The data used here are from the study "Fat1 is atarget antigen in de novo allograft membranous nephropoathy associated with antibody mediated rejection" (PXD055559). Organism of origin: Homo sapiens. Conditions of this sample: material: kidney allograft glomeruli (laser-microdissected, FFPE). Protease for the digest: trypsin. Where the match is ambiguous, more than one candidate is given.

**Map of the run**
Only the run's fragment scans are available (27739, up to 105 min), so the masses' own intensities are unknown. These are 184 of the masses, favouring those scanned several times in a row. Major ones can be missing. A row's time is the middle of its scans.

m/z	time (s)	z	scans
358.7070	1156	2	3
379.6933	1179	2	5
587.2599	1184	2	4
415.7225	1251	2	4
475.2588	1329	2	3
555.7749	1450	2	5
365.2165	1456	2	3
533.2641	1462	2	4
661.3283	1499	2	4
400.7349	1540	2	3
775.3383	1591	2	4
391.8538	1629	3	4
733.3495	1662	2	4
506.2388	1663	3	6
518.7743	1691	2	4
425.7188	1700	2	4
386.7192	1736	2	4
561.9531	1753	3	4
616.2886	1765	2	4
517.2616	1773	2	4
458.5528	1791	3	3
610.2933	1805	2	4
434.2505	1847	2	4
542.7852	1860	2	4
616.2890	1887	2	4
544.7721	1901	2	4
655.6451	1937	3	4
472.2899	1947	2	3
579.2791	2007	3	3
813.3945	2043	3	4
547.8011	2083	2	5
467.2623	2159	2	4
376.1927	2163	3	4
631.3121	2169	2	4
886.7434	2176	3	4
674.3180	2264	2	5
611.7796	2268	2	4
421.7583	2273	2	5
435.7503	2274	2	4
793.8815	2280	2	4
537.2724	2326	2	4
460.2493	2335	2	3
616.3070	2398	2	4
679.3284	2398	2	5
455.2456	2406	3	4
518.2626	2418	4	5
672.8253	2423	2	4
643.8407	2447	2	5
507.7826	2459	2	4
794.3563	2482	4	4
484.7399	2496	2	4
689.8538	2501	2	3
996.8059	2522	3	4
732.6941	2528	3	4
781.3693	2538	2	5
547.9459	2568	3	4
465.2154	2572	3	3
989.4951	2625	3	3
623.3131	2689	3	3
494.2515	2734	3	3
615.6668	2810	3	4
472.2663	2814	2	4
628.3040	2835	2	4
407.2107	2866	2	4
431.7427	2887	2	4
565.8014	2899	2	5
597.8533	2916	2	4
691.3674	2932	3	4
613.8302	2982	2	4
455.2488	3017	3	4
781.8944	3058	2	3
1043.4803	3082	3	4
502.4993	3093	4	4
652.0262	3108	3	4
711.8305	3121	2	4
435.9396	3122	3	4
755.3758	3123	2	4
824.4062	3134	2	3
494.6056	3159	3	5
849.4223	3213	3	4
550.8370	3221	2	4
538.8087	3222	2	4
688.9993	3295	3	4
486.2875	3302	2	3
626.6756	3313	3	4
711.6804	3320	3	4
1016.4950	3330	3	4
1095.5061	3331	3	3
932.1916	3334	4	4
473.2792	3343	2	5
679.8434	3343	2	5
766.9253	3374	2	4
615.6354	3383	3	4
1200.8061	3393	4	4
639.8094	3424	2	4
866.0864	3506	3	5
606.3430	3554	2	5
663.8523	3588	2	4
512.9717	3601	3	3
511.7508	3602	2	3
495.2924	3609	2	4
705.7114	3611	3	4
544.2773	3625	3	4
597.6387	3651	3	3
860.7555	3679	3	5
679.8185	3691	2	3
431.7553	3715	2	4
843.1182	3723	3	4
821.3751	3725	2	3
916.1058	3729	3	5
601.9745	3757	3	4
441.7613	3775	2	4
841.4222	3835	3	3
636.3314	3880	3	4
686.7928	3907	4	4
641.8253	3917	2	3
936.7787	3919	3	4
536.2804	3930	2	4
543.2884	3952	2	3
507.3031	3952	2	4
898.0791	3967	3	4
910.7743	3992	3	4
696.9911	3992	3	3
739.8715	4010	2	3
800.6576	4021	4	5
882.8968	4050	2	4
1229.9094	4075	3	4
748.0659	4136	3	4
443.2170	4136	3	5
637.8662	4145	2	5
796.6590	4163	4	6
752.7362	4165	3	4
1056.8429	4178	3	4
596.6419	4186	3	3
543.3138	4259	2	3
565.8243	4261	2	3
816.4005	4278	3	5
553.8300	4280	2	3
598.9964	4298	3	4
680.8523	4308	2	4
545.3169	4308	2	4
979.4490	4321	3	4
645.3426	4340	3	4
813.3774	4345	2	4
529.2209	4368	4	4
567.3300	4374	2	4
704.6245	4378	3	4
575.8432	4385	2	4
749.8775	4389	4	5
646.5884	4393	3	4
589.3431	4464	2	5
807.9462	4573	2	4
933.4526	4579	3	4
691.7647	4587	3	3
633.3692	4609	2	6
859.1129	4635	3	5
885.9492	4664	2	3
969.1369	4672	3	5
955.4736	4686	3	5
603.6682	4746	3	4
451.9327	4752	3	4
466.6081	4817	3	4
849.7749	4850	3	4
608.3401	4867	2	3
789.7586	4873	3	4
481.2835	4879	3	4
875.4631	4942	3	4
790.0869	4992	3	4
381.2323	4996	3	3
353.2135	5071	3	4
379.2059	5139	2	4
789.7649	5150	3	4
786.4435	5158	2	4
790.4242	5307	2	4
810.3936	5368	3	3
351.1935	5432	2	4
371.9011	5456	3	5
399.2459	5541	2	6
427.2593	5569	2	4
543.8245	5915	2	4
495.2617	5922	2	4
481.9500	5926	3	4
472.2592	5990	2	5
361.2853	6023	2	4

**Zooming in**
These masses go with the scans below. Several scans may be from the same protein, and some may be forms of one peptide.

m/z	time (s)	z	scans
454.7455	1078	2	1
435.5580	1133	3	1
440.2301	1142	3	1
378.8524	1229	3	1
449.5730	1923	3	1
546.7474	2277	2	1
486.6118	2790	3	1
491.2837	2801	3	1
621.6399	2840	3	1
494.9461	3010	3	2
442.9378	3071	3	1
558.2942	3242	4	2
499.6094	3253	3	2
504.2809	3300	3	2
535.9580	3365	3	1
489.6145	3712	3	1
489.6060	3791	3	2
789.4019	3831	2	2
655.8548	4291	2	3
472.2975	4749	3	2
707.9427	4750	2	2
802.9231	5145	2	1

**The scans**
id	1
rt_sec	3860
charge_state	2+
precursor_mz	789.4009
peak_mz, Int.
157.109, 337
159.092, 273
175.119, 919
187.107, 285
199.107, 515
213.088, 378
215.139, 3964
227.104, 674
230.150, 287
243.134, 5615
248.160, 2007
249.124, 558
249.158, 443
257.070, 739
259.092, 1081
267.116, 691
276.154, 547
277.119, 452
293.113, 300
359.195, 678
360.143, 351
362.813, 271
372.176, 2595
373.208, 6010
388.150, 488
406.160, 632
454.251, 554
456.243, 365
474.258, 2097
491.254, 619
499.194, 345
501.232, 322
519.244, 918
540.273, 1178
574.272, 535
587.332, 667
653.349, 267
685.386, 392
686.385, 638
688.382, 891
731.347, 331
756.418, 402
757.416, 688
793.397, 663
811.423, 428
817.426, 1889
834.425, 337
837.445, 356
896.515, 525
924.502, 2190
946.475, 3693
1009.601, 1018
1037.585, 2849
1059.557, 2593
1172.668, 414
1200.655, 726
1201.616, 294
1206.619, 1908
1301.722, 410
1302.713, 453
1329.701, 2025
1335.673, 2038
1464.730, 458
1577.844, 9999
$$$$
Candidate: IEEFLEETLTPEK - confident, 99%
Peak labels: 276.154 y2 +EK, 373.208 y3 +P, 474.258 y4 +T, 587.332 y5 +L, 688.382 y6 +T, 817.426 y7 +E, 946.475 y8 +E, 1059.557 y9 +L, 1206.619 y10 +F, 1335.673 y11 +E, 1464.730 y12 +E, 243.134 b2 +IE, 372.176 b3 +E, 519.244 b4 +F, 456.243 y4-H2O, 501.232 b4-H2O, 215.139 a2, 199.107 internal TP, 227.104 internal PE, 249.124 internal EF-CO, 259.092 internal EE, 277.119 internal EF, 360.143 internal EET, 388.150 internal EEF-H2O, 406.160 internal EEF

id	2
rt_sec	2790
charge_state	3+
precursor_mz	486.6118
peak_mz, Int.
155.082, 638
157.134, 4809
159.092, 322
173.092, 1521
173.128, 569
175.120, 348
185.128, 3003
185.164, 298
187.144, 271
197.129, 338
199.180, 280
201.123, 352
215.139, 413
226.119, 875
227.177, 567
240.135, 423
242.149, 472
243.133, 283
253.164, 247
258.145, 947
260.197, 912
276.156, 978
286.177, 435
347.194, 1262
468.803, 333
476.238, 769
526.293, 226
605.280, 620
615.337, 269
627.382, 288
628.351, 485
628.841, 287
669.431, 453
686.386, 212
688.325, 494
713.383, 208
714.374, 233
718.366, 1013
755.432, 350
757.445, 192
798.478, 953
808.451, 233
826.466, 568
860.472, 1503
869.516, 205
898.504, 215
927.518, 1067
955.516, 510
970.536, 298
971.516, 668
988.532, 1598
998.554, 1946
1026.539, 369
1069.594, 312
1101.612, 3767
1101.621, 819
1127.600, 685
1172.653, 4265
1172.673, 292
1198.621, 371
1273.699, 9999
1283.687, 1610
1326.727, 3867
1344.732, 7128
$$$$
Candidate: LATALQK[+14.0157]LEEAEK - probable, 90%
Peak labels: 276.156 y2 +EK, 347.194 y3 +A, 476.238 y4 +E, 605.280 y5 +E, 718.366 y6 +L, 860.472 y7 +K[+14.0157], 988.532 y8 +Q, 1101.612 y9 +L, 1172.653 y10 +A, 1273.699 y11 +T, 1344.732 y12 +A, 185.128 b2 +LA, 286.177 b3 +T, 258.145 y2-H2O, 970.536 y8-H2O, 971.516 y8-NH3, 628.351 y11-H2O^2+, 628.841 y11-NH3^2+, 1326.727 y12-H2O, 157.134 a2, 155.082 internal AT-H2O, 173.092 internal AT, 215.139 internal LE-CO, 242.149 internal LQ, 243.133 internal LE

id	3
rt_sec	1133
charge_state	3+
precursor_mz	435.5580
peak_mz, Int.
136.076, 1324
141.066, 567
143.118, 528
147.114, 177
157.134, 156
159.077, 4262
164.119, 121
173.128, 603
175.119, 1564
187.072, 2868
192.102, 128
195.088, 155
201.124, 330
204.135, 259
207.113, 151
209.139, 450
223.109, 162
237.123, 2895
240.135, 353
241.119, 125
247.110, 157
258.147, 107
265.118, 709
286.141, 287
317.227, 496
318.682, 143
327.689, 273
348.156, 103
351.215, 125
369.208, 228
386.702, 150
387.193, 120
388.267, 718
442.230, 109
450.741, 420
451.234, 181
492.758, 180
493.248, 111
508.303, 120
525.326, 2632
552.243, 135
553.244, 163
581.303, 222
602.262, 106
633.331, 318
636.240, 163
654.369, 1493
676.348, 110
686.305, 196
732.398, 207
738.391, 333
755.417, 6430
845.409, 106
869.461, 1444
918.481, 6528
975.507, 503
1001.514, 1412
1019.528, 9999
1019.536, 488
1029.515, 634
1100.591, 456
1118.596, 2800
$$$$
Candidate: DAVTYTEHAK[+14.0157]R - probable, 90%
Peak labels: 175.119 y1 +R, 317.227 y2 +K[+14.0157], 388.267 y3 +A, 525.326 y4 +H, 654.369 y5 +E, 327.689 y5^2+, 755.417 y6 +T, 918.481 y7 +Y, 1019.528 y8 +T, 1118.596 y9 +V, 187.072 b2 +DA, 286.141 b3 +V, 508.303 y4-NH3, 318.682 y5-H2O^2+, 738.391 y6-NH3, 369.208 y6-H2O^2+, 450.741 y7-H2O^2+, 451.234 y7-NH3^2+, 1001.514 y8-H2O, 1100.591 y9-H2O, 159.077 a2, 258.147 a3, 173.128 internal VT-CO, 201.124 internal VT, 237.123 internal TY-CO, 247.110 internal TY-H2O, 265.118 internal TY, 351.215 internal HAK[+14.0157], 136.076 imm(Y)

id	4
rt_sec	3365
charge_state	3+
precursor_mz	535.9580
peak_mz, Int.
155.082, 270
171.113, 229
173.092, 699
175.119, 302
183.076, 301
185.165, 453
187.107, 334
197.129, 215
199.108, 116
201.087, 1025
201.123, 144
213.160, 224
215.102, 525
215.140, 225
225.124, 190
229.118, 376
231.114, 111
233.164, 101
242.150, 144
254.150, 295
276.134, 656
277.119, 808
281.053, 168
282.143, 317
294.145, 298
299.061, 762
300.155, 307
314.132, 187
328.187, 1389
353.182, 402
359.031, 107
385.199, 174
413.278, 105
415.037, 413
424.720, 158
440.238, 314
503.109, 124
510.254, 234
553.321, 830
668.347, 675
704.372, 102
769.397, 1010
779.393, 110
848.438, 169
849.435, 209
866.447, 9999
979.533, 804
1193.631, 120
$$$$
Candidate: EAVLDVIPTDIHQR - confident, 99%
Peak labels: 175.119 y1 +R, 440.238 y3 +HQ, 553.321 y4 +I, 668.347 y5 +D, 769.397 y6 +T, 385.199 y6^2+, 866.447 y7 +P, 979.533 y8 +I, 1193.631 y10 +DV, 201.087 b2 +EA, 300.155 b3 +V, 848.438 y7-H2O, 424.720 y7-H2O^2+, 183.076 b2-H2O, 282.143 b3-H2O, 510.254 b5-H2O, 173.092 a2, 171.113 internal AV, 185.165 internal VL-CO, 187.107 internal DV-CO, 199.108 internal PT, 201.123 internal LD-CO, 213.160 internal VL, 215.102 internal DV, 229.118 internal LD, 328.187 internal VLD

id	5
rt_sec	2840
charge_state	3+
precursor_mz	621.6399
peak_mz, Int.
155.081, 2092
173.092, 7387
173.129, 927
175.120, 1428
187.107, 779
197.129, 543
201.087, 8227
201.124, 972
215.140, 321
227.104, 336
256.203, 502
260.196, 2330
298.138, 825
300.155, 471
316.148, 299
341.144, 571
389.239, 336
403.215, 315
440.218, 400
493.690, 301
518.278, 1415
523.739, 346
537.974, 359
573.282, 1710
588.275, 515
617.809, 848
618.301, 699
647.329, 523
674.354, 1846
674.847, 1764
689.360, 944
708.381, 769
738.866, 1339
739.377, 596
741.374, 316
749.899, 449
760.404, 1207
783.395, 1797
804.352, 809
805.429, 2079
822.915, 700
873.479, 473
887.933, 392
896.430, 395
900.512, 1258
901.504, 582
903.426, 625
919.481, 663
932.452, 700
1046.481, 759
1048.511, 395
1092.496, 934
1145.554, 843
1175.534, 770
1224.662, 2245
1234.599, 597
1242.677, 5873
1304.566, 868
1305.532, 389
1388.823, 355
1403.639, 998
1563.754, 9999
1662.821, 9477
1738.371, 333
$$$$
Candidate: AEVSELK[+14.0157]C[+57.0215]GDLEEELK - probable, 90%
Peak labels: 260.196 y2 +LK, 389.239 y3 +E, 518.278 y4 +E, 647.329 y5 +E, 760.404 y6 +L, 932.452 y8 +GD, 1092.496 y9 +C[+57.0215], 1234.599 y10 +K[+14.0157], 617.809 y10^2+, 674.354 y11^2+ +L, 738.866 y12^2+ +E, 1563.754 y13 +S, 1662.821 y14 +V, 896.430 y15^2+ +E, 201.087 b2 +AE, 300.155 b3 +V, 822.915 y14-H2O^2+, 887.933 y15-NH3^2+, 173.092 a2, 187.107 internal VS, 256.203 internal LK[+14.0157], 298.138 internal EVS-H2O, 316.148 internal EVS

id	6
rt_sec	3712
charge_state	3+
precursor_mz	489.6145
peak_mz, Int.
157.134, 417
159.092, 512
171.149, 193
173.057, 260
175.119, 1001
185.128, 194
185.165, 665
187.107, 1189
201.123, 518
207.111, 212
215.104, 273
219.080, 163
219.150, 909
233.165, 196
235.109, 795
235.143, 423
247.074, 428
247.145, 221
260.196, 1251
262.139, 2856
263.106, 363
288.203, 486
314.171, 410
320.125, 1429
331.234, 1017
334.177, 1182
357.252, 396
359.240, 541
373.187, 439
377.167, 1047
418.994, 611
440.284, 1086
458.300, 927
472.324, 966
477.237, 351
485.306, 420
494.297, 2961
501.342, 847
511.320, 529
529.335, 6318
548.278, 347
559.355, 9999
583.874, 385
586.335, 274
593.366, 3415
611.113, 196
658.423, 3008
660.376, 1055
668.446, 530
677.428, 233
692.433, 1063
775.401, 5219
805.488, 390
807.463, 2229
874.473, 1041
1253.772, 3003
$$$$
Candidate: K[+28.0313]TVTAMDVVYALK - probable, 90%
Peak labels: 260.196 y2 +LK, 331.234 y3 +A, 494.297 y4 +Y, 593.366 y5 +V, 692.433 y6 +V, 807.463 y7 +D, 357.252 b3 +K[+28.0313]TV, 458.300 b4 +T, 529.335 b5 +A, 660.376 b6 +M, 775.401 b7 +D, 874.473 b8 +V, 440.284 b4-H2O, 511.320 b5-H2O, 501.342 a5, 157.134 internal AL-CO, 185.128 internal AL, 187.107 internal DV-CO, 201.123 internal TV, 207.111 internal YA-CO, 215.104 internal DV, 219.080 internal MD-CO, 235.109 internal YA, 247.074 internal MD, 314.171 internal DVV, 334.177 internal VYA, 477.237 internal DVVY

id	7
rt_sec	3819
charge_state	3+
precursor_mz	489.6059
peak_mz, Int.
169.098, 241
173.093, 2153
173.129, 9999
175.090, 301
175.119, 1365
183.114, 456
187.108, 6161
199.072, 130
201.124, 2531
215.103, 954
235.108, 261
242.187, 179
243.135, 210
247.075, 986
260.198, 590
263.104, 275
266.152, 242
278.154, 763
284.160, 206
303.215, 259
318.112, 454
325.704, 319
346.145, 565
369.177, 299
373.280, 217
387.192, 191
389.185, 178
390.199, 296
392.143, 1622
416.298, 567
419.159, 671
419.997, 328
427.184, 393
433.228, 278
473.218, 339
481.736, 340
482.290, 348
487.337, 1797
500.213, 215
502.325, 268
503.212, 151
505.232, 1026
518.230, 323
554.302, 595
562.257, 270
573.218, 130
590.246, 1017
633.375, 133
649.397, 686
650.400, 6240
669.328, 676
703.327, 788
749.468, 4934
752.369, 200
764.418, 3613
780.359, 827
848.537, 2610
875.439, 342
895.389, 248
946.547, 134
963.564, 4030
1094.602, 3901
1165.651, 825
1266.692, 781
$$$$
Candidate: TVTAMDVVYALKR - confident, 99%
Peak labels: 175.119 y1 +R, 303.215 y2 +K, 416.298 y3 +L, 487.337 y4 +A, 650.400 y5 +Y, 325.704 y5^2+, 749.468 y6 +V, 848.537 y7 +V, 963.564 y8 +D, 482.290 y8^2+, 1094.602 y9 +M, 1165.651 y10 +A, 1266.692 y11 +T, 201.124 b2 +TV, 633.375 y5-NH3, 183.114 b2-H2O, 284.160 b3-H2O, 173.129 a2, 173.093 internal TA, 235.108 internal YA, 242.187 internal LK, 247.075 internal MD, 318.112 internal AMD, 346.145 internal MDV, 419.159 internal TAMD
Likely interfering peptide: DVDFELIK (2+, m/z 489.76): 215.103 b2, 260.198 y2, 373.280 y3, 502.325 y4, 649.397 y5, 764.418 y6

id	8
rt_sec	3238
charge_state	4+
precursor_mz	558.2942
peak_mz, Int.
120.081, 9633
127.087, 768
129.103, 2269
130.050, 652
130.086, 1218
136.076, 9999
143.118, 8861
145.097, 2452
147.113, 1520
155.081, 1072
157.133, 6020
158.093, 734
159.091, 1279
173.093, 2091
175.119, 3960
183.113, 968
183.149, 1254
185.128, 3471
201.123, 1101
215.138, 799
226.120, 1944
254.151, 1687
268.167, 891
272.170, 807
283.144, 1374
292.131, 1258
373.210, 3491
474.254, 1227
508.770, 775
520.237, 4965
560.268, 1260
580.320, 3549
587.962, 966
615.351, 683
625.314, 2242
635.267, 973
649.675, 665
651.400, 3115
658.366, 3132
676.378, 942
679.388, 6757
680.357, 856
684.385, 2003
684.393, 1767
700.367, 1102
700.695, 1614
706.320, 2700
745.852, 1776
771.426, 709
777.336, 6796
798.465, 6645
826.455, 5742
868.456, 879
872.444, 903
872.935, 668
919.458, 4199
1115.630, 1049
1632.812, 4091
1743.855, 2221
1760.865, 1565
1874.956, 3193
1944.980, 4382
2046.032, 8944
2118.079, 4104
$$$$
Against scan 2, the neutral mass is about 772.33 Da heavier. Shared peaks include that scan's b2. Moved by the same mass: that scan's y7 to 1632.812 (y14 here), y8 to 1760.865 (y15 here), y10 to 1944.980 (y17 here), y11 to 2046.032 (y18 here).
Candidate: LATALQK[+14.0157]LEEAEK[+14.0157]AADESER - likely, 80%
Peak labels: 175.119 y1 +R, 520.237 y4 +ESE, 635.267 y5 +D, 777.336 y7 +AA, 919.458 y8 +K[+14.0157], 560.268 y10^2+ +AE, 745.852 y13^2+ +LEE, 1632.812 y14 +K[+14.0157], 1760.865 y15 +Q, 625.314 y16^3+ +L, 1944.980 y17 +A, 2046.032 y18 +T, 185.128 b2 +LA, 798.465 b15^2+, 158.093 y1-NH3, 1743.855 y15-NH3, 268.167 b3-H2O, 157.133 a2

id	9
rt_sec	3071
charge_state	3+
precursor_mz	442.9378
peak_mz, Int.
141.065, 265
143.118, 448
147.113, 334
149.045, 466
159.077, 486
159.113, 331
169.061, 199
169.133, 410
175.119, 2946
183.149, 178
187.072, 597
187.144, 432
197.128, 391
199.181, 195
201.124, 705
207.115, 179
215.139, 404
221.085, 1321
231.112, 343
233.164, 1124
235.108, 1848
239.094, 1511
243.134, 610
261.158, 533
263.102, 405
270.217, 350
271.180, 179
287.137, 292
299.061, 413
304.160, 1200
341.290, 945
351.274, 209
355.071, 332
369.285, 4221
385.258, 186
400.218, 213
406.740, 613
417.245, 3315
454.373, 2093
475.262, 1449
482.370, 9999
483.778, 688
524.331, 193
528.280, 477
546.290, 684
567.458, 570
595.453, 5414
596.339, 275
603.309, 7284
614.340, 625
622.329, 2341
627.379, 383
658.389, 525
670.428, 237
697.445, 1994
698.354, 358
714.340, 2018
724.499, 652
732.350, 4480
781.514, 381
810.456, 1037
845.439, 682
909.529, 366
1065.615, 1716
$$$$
Candidate: K[+28.0313]LVILEGELER - probable, 85%
Peak labels: 175.119 y1 +R, 304.160 y2 +E, 417.245 y3 +L, 546.290 y4 +E, 603.309 y5 +G, 732.350 y6 +E, 845.439 y7 +L, 270.217 b2 +K[+28.0313]L, 369.285 b3 +V, 482.370 b4 +I, 595.453 b5 +L, 724.499 b6 +E, 781.514 b7 +G, 287.137 y2-NH3, 400.218 y3-NH3, 528.280 y4-H2O, 714.340 y6-H2O, 351.274 b3-H2O, 341.290 a3, 454.373 a4, 567.458 a5, 159.077 internal EG-CO, 169.061 internal EG-H2O, 187.072 internal EG, 215.139 internal LE-CO, 243.134 internal LE

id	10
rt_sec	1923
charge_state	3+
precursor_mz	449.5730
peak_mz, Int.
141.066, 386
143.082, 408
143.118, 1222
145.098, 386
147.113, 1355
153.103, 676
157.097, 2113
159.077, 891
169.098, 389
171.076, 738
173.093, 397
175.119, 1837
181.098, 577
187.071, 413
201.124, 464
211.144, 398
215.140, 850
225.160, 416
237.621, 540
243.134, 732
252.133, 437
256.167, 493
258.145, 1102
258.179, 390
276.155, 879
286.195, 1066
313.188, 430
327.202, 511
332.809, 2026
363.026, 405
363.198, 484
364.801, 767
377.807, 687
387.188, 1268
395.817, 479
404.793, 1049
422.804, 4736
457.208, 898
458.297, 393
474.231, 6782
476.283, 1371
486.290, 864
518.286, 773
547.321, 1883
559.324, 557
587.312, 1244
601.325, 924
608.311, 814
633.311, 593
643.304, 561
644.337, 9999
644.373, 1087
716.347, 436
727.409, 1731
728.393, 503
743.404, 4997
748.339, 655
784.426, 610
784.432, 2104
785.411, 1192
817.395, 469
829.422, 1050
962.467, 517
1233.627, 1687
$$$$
Candidate: LEK[+14.0157]TIDDLEEK - probable, 85%
Peak labels: 147.113 y1 +K, 276.155 y2 +E, 518.286 y4 +LE, 633.311 y5 +D, 748.339 y6 +D, 962.467 y8 +TI, 1233.627 y10 +EK[+14.0157], 243.134 b2 +LE, 486.290 b4 +K[+14.0157]T, 829.422 b7 +IDD, 258.145 y2-H2O, 387.188 y3-H2O, 608.311 y10-H2O^2+, 215.140 a2, 458.297 a4

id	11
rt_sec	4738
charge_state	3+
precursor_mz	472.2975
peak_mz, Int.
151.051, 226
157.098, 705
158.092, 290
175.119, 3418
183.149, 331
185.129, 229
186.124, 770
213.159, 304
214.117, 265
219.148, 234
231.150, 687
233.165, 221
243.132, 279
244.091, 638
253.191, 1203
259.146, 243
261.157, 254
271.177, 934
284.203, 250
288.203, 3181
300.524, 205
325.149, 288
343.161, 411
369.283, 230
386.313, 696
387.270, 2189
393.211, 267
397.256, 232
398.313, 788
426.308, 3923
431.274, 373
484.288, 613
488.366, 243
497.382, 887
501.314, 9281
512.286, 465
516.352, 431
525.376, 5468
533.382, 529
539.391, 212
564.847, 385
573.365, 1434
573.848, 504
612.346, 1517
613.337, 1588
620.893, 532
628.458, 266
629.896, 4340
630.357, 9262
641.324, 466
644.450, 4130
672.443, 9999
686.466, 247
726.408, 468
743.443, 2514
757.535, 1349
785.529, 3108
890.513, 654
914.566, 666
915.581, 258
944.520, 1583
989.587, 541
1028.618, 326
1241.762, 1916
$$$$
Candidate: GVLK[+28.0313]VFLENVIR - probable, 90%
Peak labels: 175.119 y1 +R, 288.203 y2 +I, 387.270 y3 +V, 501.314 y4 +N, 630.357 y5 +E, 743.443 y6 +L, 890.513 y7 +F, 989.587 y8 +V, 573.365 y9^2+ +K[+28.0313], 629.896 y10^2+ +L, 157.098 b2 +GV, 426.308 b4 +LK[+28.0313], 525.376 b5 +V, 672.443 b6 +F, 785.529 b7 +L, 914.566 b8 +E, 1028.618 b9 +N, 620.893 b11^2+ +VI, 158.092 y1-NH3, 271.177 y2-NH3, 484.288 y4-NH3, 612.346 y5-H2O, 613.337 y5-NH3, 726.408 y6-NH3, 564.847 y9-NH3^2+, 1241.762 y10-NH3, 398.313 a4, 497.382 a5, 644.450 a6, 757.535 a7, 186.124 internal NV-CO, 213.159 internal VL, 214.117 internal NV, 243.132 internal LE, 244.091 internal EN, 325.149 internal ENV-H2O, 343.161 internal ENV, 516.352 internal LK[+28.0313]VF

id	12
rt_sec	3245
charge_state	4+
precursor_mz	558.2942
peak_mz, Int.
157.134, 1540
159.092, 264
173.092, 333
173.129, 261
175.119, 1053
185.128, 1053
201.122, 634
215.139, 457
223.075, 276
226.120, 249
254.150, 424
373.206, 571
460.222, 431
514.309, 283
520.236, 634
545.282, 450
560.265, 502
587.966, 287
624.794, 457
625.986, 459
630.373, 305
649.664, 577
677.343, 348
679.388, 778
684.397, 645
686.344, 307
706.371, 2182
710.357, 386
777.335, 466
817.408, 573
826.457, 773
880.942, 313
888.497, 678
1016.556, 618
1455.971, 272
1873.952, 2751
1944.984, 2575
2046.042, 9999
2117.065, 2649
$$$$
Relative to scan 2, this peptide measures about 772.33 Da heavier. Recurring here: that scan's b2. Shifted by that mass: scan 2's y9 to 1873.952 (y16 here), y10 to 1944.984 (y17 here), y11 to 2046.042 (y18 here), y12 to 2117.065 (y19 here).
Candidate: LATALQK[+14.0157]LEEAEK[+14.0157]AADESER - likely, 65% or LATALQKLE[+14.0157]EAEK[+14.0157]AADESER - unlikely, 15%
Same sequence; the site is what is uncertain.
Peak labels (first sequence): 175.119 y1 +R, 520.236 y4 +ESE, 777.335 y7 +AAD, 460.222 y8^2+ +K[+14.0157], 560.265 y10^2+ +AE, 624.794 y11^2+ +E, 880.942 y15^2+, 1873.952 y16 +L, 1944.984 y17 +A, 2046.042 y18 +T, 2117.065 y19 +A, 706.371 y19^3+, 185.128 b2 +LA, 157.134 a2, 173.092 internal AT

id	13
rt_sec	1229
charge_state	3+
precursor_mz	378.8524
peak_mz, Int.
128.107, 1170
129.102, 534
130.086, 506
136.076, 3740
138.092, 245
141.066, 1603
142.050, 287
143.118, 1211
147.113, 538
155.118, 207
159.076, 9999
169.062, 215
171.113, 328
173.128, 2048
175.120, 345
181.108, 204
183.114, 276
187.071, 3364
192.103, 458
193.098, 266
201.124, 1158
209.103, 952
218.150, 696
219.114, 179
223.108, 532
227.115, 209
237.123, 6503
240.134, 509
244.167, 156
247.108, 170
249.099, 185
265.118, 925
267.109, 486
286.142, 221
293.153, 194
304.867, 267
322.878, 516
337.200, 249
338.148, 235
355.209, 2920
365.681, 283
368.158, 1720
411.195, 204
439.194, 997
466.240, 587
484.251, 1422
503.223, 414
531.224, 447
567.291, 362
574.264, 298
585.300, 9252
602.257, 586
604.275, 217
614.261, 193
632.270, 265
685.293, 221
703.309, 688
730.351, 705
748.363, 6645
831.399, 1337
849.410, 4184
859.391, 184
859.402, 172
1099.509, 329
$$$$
Relative to scan 3, this peptide measures about 170.12 Da lighter. Shared peaks include scan 3's b2 and b3. Shifted by that mass: that scan's y2 to 147.113 (y1 here), y3 to 218.150 (y2 here), y4 to 355.209 (y3 here), y5 to 484.251 (y4 here), y6 to 585.300 (y5 here).
Candidate: DAVTYTEHAK - confident, 99%
Peak labels: 147.113 y1 +K, 218.150 y2 +A, 355.209 y3 +H, 484.251 y4 +E, 585.300 y5 +T, 293.153 y5^2+, 748.363 y6 +Y, 849.410 y7 +T, 187.071 b2 +DA, 286.142 b3 +V, 129.102 y1-H2O, 130.086 y1-NH3, 201.124 y2-NH3, 337.200 y3-H2O, 466.240 y4-H2O, 567.291 y5-H2O, 730.351 y6-H2O, 365.681 y6-H2O^2+, 831.399 y7-H2O, 169.062 b2-H2O, 159.076 a2, 143.118 internal AV-CO, 171.113 internal AV, 181.108 internal HA-CO, 209.103 internal HA, 237.123 internal TY-CO, 247.108 internal TY-H2O, 249.099 internal EH-H2O, 265.118 internal TY, 267.109 internal EH, 338.148 internal EHA, 368.158 internal TEH, 439.194 internal TEHA, 136.076 imm(Y)

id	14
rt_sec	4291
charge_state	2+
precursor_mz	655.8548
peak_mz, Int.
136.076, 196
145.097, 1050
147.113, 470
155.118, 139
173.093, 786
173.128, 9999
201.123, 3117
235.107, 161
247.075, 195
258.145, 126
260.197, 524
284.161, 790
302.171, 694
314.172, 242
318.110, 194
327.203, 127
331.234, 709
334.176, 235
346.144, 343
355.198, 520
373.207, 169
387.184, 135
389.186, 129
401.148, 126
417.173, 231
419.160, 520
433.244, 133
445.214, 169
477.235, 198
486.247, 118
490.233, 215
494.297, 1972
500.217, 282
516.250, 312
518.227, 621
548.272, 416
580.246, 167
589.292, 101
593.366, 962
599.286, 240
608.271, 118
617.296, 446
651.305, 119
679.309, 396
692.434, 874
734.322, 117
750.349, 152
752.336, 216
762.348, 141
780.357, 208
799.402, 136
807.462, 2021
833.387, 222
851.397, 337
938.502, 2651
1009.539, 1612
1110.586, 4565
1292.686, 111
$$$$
Against scan 7, the neutral mass is about 156.10 Da lighter. Shared peaks include that scan's b2. Moved by the same mass: that scan's y2 to 147.113 (y1 here), y3 to 260.197 (y2 here), y4 to 331.234 (y3 here), y5 to 494.297 (y4 here), y6 to 593.366 (y5 here).
Candidate: TVTAMDVVYALK - confident, 99%
Peak labels: 147.113 y1 +K, 260.197 y2 +L, 331.234 y3 +A, 494.297 y4 +Y, 593.366 y5 +V, 692.434 y6 +V, 807.462 y7 +D, 938.502 y8 +M, 1009.539 y9 +A, 1110.586 y10 +T, 201.123 b2 +TV, 302.171 b3 +T, 373.207 b4 +A, 284.161 b3-H2O, 355.198 b4-H2O, 799.402 b8-H2O, 173.128 a2, 145.097 internal TA-CO, 173.093 internal TA, 235.107 internal YA, 247.075 internal MD, 314.172 internal DVV, 318.110 internal AMD, 334.176 internal VYA, 346.144 internal MDV, 419.160 internal TAMD, 433.244 internal VVYA, 445.214 internal MDVV, 477.235 internal DVVY, 136.076 imm(Y)

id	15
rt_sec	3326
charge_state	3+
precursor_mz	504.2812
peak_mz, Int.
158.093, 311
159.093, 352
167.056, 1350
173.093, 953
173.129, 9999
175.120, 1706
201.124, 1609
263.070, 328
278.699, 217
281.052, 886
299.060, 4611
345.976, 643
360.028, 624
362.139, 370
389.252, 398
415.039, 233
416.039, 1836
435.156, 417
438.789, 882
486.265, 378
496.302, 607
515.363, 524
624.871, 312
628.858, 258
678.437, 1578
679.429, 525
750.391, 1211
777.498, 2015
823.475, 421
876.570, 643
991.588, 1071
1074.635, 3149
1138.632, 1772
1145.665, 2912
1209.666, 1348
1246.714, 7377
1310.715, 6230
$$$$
Against scan 7, this peptide measures about 44.03 Da heavier. Shared peaks include that scan's b2 and y1. Shifted by that mass: that scan's y9 to 1138.632, y10 to 1209.666, y11 to 1310.715.
Candidate: TVTAM[+15.9949]DVVYALK[+28.0313]R - probable, 85%
Peak labels: 175.120 y1 +R, 515.363 y4 +ALK[+28.0313], 678.437 y5 +Y, 777.498 y6 +V, 389.252 y6^2+, 876.570 y7 +V, 438.789 y7^2+, 991.588 y8 +D, 496.302 y8^2+, 1138.632 y9 +M[+15.9949], 1209.666 y10 +A, 1310.715 y11 +T, 201.124 b2 +TV, 158.093 y1-NH3, 1074.635 y9-CH4SO, 1145.665 y10-CH4SO, 1246.714 y11-CH4SO, 173.129 a2, 173.093 internal TA, 263.070 internal M[+15.9949]D, 362.139 internal M[+15.9949]DV, 435.156 internal TAM[+15.9949]D

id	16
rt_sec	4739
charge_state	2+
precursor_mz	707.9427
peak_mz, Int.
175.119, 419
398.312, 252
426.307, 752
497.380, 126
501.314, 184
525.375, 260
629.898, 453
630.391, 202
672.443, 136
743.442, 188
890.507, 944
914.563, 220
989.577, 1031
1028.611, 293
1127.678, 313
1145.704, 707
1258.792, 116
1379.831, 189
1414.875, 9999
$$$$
The same neutral mass as scan 11, in a different charge state and at about the same time. Recurring here: scan 11's b8, b9, y1, y4, y6, y7, y8 and y10^2+.
Candidate: GVLK[+28.0313]VFLENVIR - probable, 90%
Peak labels: 175.119 y1 +R, 501.314 y4 +NVI, 743.442 y6 +LE, 890.507 y7 +F, 989.577 y8 +V, 1145.704 y9 +K[+28.0313], 1258.792 y10 +L, 629.898 y10^2+, 426.307 b4, 525.375 b5 +V, 672.443 b6 +F, 914.563 b8 +LE, 1028.611 b9 +N, 1127.678 b10 +V, 398.312 a4, 497.380 a5, 1414.875 prec

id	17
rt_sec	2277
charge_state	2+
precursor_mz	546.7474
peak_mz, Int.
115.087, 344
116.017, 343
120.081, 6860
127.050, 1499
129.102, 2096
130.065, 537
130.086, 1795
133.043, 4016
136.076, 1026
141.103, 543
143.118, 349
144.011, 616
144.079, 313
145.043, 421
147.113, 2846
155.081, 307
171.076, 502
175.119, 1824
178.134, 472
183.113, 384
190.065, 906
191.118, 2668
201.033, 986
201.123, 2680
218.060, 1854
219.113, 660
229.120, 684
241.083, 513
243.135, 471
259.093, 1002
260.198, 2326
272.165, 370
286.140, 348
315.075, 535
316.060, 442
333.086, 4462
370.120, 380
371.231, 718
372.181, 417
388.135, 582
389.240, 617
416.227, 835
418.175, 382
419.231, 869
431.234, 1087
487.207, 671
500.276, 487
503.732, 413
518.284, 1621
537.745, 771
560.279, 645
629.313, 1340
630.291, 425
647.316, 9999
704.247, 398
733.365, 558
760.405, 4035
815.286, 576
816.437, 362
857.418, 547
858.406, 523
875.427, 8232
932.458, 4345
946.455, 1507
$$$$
Compared with scan 5, the neutral mass is about 770.42 Da lighter. Recurring here: scan 5's y2, y3, y4, y5, y6 and y8.
Candidate: C[+57.0215]GDLEEELK - confident, 99%
Peak labels: 147.113 y1 +K, 260.198 y2 +L, 389.240 y3 +E, 518.284 y4 +E, 647.316 y5 +E, 760.405 y6 +L, 875.427 y7 +D, 932.458 y8 +G, 218.060 b2 +C[+57.0215]G, 333.086 b3 +D, 704.247 b6 +LEE, 129.102 y1-H2O, 130.086 y1-NH3, 371.231 y3-H2O, 500.276 y4-H2O, 629.313 y5-H2O, 630.291 y5-NH3, 857.418 y7-H2O, 858.406 y7-NH3, 315.075 b3-H2O, 815.286 b7-H2O, 133.043 a1, 190.065 a2, 537.745 prec-H2O^2+, 201.123 internal DL-CO, 229.120 internal DL, 241.083 internal EE-H2O, 243.135 internal LE, 259.093 internal EE, 286.140 internal GDL, 388.135 internal EEE, 487.207 internal DLEE

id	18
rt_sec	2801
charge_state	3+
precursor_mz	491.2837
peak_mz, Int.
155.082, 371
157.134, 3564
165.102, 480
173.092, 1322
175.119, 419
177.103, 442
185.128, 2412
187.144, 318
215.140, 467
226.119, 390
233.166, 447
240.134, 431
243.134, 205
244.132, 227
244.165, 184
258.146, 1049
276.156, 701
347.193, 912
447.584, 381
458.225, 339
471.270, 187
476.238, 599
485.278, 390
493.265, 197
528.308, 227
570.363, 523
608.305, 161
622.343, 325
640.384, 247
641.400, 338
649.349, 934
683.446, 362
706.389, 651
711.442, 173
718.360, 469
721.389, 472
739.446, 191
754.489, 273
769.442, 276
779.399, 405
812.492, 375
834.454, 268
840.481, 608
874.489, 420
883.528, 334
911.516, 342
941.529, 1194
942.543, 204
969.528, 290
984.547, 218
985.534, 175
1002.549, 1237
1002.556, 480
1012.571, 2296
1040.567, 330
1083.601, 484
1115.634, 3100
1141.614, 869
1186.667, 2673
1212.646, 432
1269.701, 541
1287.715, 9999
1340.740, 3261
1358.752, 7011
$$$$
Relative to scan 2, this peptide measures about 14.02 Da heavier. The peaks in common include that scan's b2, y2, y3, y4 and y6. Shifted by that mass: that scan's y7 to 874.489, y8 to 1002.549, y9 to 1115.634, y10 to 1186.667, y11 to 1287.715.
Candidate: LATALQK[+28.0313]LEEAEK - probable, 90%
Peak labels: 276.156 y2 +EK, 347.193 y3 +A, 476.238 y4 +E, 718.360 y6 +LE, 874.489 y7 +K[+28.0313], 1002.549 y8 +Q, 1115.634 y9 +L, 1186.667 y10 +A, 1287.715 y11 +T, 1358.752 y12 +A, 185.128 b2 +LA, 754.489 b7, 258.146 y2-H2O, 458.225 y4-H2O, 984.547 y8-H2O, 985.534 y8-NH3, 493.265 y8-NH3^2+, 1269.701 y11-H2O, 1340.740 y12-H2O, 157.134 a2, 485.278 prec-H2O^3+, 155.082 internal AT-H2O, 173.092 internal AT, 215.140 internal LE-CO, 243.134 internal LE

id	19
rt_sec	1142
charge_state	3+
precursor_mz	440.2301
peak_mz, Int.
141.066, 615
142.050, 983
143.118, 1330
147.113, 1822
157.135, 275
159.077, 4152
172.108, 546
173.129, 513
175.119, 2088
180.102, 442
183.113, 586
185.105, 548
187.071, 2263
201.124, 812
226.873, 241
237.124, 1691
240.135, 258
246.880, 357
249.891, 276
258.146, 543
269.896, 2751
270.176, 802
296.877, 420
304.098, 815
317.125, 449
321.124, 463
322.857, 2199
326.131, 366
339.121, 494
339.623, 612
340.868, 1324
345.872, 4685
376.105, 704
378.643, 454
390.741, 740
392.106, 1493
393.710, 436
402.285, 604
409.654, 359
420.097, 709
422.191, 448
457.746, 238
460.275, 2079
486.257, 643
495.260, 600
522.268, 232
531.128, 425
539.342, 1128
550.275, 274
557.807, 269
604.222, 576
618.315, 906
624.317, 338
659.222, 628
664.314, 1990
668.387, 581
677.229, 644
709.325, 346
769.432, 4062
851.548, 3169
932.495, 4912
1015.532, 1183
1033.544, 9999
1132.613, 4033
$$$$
Against scan 3, this peptide measures about 14.02 Da heavier. The peaks in common include scan 3's b2 and y1. Shifted by that mass: that scan's y3 to 402.285, y4 to 539.342, y5 to 668.387, y6 to 769.432, y7 to 932.495.
Candidate: DAVTYTEHAK[+28.0313]R - probable, 85%
Peak labels: 175.119 y1 +R, 402.285 y3 +AK[+28.0313], 539.342 y4 +H, 270.176 y4^2+, 668.387 y5 +E, 769.432 y6 +T, 932.495 y7 +Y, 1033.544 y8 +T, 1132.613 y9 +V, 187.071 b2 +DA, 457.746 y7-H2O^2+, 1015.532 y8-H2O, 557.807 y9-H2O^2+, 159.077 a2, 258.146 a3, 173.129 internal VT-CO, 183.113 internal VT-H2O, 201.124 internal VT

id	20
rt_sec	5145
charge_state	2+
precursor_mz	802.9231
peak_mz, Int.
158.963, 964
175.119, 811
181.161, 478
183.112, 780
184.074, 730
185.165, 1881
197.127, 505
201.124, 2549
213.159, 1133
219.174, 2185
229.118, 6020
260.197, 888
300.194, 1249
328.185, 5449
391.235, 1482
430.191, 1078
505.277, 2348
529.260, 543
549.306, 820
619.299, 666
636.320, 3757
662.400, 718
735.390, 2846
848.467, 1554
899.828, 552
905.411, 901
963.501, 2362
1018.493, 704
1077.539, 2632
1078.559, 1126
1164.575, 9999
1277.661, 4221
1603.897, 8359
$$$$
Candidate: LDVLSNDLVMNMLK - confident, 99%
Peak labels: 260.197 y2 +LK, 391.235 y3 +M, 505.277 y4 +N, 636.320 y5 +M, 735.390 y6 +V, 848.467 y7 +L, 963.501 y8 +D, 1077.539 y9 +N, 1164.575 y10 +S, 1277.661 y11 +L, 229.118 b2 +LD, 328.185 b3 +V, 619.299 y5-NH3, 201.124 a2, 300.194 a3, 185.165 internal VL-CO, 213.159 internal VL, 430.191 internal LSND

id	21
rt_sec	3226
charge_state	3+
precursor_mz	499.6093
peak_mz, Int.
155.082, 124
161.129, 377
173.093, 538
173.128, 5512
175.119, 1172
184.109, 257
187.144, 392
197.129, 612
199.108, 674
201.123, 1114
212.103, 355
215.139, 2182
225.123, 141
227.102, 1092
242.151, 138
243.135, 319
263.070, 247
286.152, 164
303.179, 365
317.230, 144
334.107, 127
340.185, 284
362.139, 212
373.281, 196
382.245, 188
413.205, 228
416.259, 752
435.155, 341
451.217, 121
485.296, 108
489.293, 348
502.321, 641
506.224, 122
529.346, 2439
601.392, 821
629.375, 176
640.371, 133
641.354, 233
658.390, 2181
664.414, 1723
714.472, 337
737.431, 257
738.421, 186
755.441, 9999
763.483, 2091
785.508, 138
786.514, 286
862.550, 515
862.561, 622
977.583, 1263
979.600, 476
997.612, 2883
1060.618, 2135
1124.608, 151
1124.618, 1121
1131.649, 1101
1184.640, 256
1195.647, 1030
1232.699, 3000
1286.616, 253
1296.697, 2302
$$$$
Relative to scan 15, the neutral mass is about 14.02 Da lighter. Recurring here: scan 15's b2 and y1. Shifted by that mass, divided by the ion's charge: that scan's y5 to 664.414, y6 to 763.483, y6^2+ to 382.245, y7 to 862.550, y8 to 977.583.
Candidate: TVTAM[+15.9949]DVVYALK[+14.0157]R - probable, 90%
Peak labels: 175.119 y1 +R, 317.230 y2 +K[+14.0157], 664.414 y5 +YAL, 763.483 y6 +V, 382.245 y6^2+, 862.550 y7 +V, 977.583 y8 +D, 489.293 y8^2+, 1124.618 y9 +M[+15.9949], 1195.647 y10 +A, 1296.697 y11 +T, 201.123 b2 +TV, 1060.618 y9-CH4SO, 1131.649 y10-CH4SO, 1232.699 y11-CH4SO, 173.128 a2, 334.107 internal AM[+15.9949]D, 362.139 internal M[+15.9949]DV, 435.155 internal TAM[+15.9949]D

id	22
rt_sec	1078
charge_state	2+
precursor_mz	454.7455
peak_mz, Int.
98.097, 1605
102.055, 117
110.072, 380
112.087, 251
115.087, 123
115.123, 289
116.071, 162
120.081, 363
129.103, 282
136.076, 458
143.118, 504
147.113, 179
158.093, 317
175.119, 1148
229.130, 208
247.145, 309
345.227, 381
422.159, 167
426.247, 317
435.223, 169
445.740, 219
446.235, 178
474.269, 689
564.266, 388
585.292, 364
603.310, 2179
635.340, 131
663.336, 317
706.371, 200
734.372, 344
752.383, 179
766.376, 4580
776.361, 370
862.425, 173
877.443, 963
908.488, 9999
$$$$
Candidate: K[+14.0157]YEEVAR - probable, 90%
Peak labels: 175.119 y1 +R, 345.227 y3 +VA, 474.269 y4 +E, 603.310 y5 +E, 766.376 y6 +Y, 435.223 b3 +K[+14.0157]YE, 564.266 b4 +E, 663.336 b5 +V, 734.372 b6 +A, 158.093 y1-NH3, 229.130 y2-NH3, 115.123 a1, 635.340 a5, 445.740 prec-H2O^2+, 446.235 prec-NH3^2+, 908.488 prec, 422.159 internal YEE, 102.055 imm(E), 112.087 imm(R-NH3), 136.076 imm(Y)

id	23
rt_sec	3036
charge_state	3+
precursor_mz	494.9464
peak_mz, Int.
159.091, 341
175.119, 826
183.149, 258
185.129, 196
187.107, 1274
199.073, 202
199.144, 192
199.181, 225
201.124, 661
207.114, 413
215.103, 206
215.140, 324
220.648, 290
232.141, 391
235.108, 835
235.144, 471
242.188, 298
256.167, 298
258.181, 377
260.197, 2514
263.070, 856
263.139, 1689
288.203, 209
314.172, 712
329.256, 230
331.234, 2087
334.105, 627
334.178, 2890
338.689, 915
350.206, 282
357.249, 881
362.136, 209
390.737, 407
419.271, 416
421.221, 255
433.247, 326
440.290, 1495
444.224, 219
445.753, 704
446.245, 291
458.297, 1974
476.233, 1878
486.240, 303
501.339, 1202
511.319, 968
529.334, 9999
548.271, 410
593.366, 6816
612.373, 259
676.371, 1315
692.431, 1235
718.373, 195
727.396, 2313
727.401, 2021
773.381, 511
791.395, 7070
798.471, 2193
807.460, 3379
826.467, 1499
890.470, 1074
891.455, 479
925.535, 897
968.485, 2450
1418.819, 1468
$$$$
Compared with scan 6, the neutral mass is about 16.00 Da heavier. Shared peaks include scan 6's b3, b4, b5, y2, y3, y5, y6 and y7. Shifted by that mass: scan 6's b6 to 676.371, b7 to 791.395, b8 to 890.470.
Candidate: K[+28.0313]TVTAM[+15.9949]DVVYALK - probable, 85%
Peak labels: 260.197 y2 +LK, 331.234 y3 +A, 593.366 y5 +VY, 692.431 y6 +V, 807.460 y7 +D, 258.181 b2 +K[+28.0313]T, 357.249 b3 +V, 458.297 b4 +T, 529.334 b5 +A, 676.371 b6 +M[+15.9949], 338.689 b6^2+, 791.395 b7 +D, 890.470 b8 +V, 242.188 y2-H2O, 440.290 b4-H2O, 220.648 b4-H2O^2+, 511.319 b5-H2O, 256.167 b5-H2O^2+, 612.373 b6-CH4SO, 727.396 b7-CH4SO, 773.381 b7-H2O, 826.467 b8-CH4SO, 925.535 b9-CH4SO, 329.256 a3, 501.339 a5, 185.129 internal AL, 187.107 internal DV-CO, 199.144 internal VV, 201.124 internal TV, 207.114 internal YA-CO, 215.103 internal DV, 235.108 internal YA, 235.144 internal VY-CO, 263.070 internal M[+15.9949]D, 263.139 internal VY, 314.172 internal DVV, 334.105 internal AM[+15.9949]D, 334.178 internal VYA, 362.136 internal M[+15.9949]DV, 433.247 internal VVYA

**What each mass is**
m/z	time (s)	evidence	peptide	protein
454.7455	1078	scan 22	K[+14.0157]YEEVAR	TPM4 (or a close relative)
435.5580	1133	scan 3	DAVTYTEHAK[+14.0157]R	H4C1
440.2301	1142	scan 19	DAVTYTEHAK[+28.0313]R	H4C1
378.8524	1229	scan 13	DAVTYTEHAK	H4C1
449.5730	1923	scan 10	LEK[+14.0157]TIDDLEEK	TPM4
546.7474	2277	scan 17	C[+57.0215]GDLEEELK	TPM4 (or a close relative)
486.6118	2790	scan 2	LATALQK[+14.0157]LEEAEK	TPM4 (or a close relative)
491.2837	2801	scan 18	LATALQK[+28.0313]LEEAEK	TPM4 (or a close relative)
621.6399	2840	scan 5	AEVSELK[+14.0157]C[+57.0215]GDLEEELK	TPM4
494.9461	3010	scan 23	K[+28.0313]TVTAM[+15.9949]DVVYALK	H4C1
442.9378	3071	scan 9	K[+28.0313]LVILEGELER	TPM4 (or a close relative)
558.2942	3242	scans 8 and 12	LATALQK[+14.0157]LEEAEK[+14.0157]AADESER (uncertain)	TPM4 (or a close relative), if the peptide is right
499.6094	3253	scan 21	TVTAM[+15.9949]DVVYALK[+14.0157]R	H4C1
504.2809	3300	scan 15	TVTAM[+15.9949]DVVYALK[+28.0313]R	H4C1
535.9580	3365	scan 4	EAVLDVIPTDIHQR	FBP1
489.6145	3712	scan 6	K[+28.0313]TVTAMDVVYALK	H4C1
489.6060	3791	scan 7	TVTAMDVVYALKR	H4C1
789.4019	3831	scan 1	IEEFLEETLTPEK	CLIC5
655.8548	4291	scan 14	TVTAMDVVYALK	H4C1
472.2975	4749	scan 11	GVLK[+28.0313]VFLENVIR	H4C1
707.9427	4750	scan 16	GVLK[+28.0313]VFLENVIR	H4C1
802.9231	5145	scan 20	LDVLSNDLVMNMLK	FBP1

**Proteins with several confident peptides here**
- Scans 2, 5, 9, 10, 17, 18 and 22: 6 peptides of Tropomyosin alpha-4 chain (TPM4, P67936). These scans cover residues 70-82, 125-142, 147-162 and 213-223 of its 248 residues. 4 of the peptides could also come from a close relative. Scans 8 and 12 may belong here too.
- Scans 3, 6, 7, 11, 13, 14, 15, 16, 19, 21 and 23: 6 peptides of Histone H4 (H4C1, P62805). These scans cover residues 57-93 of its 103 residues.
- Scans 4 and 20: 2 peptides of Fructose-1,6-bisphosphatase 1 (FBP1, P09467). These scans cover residues 74-87 and 301-314 of its 338 residues.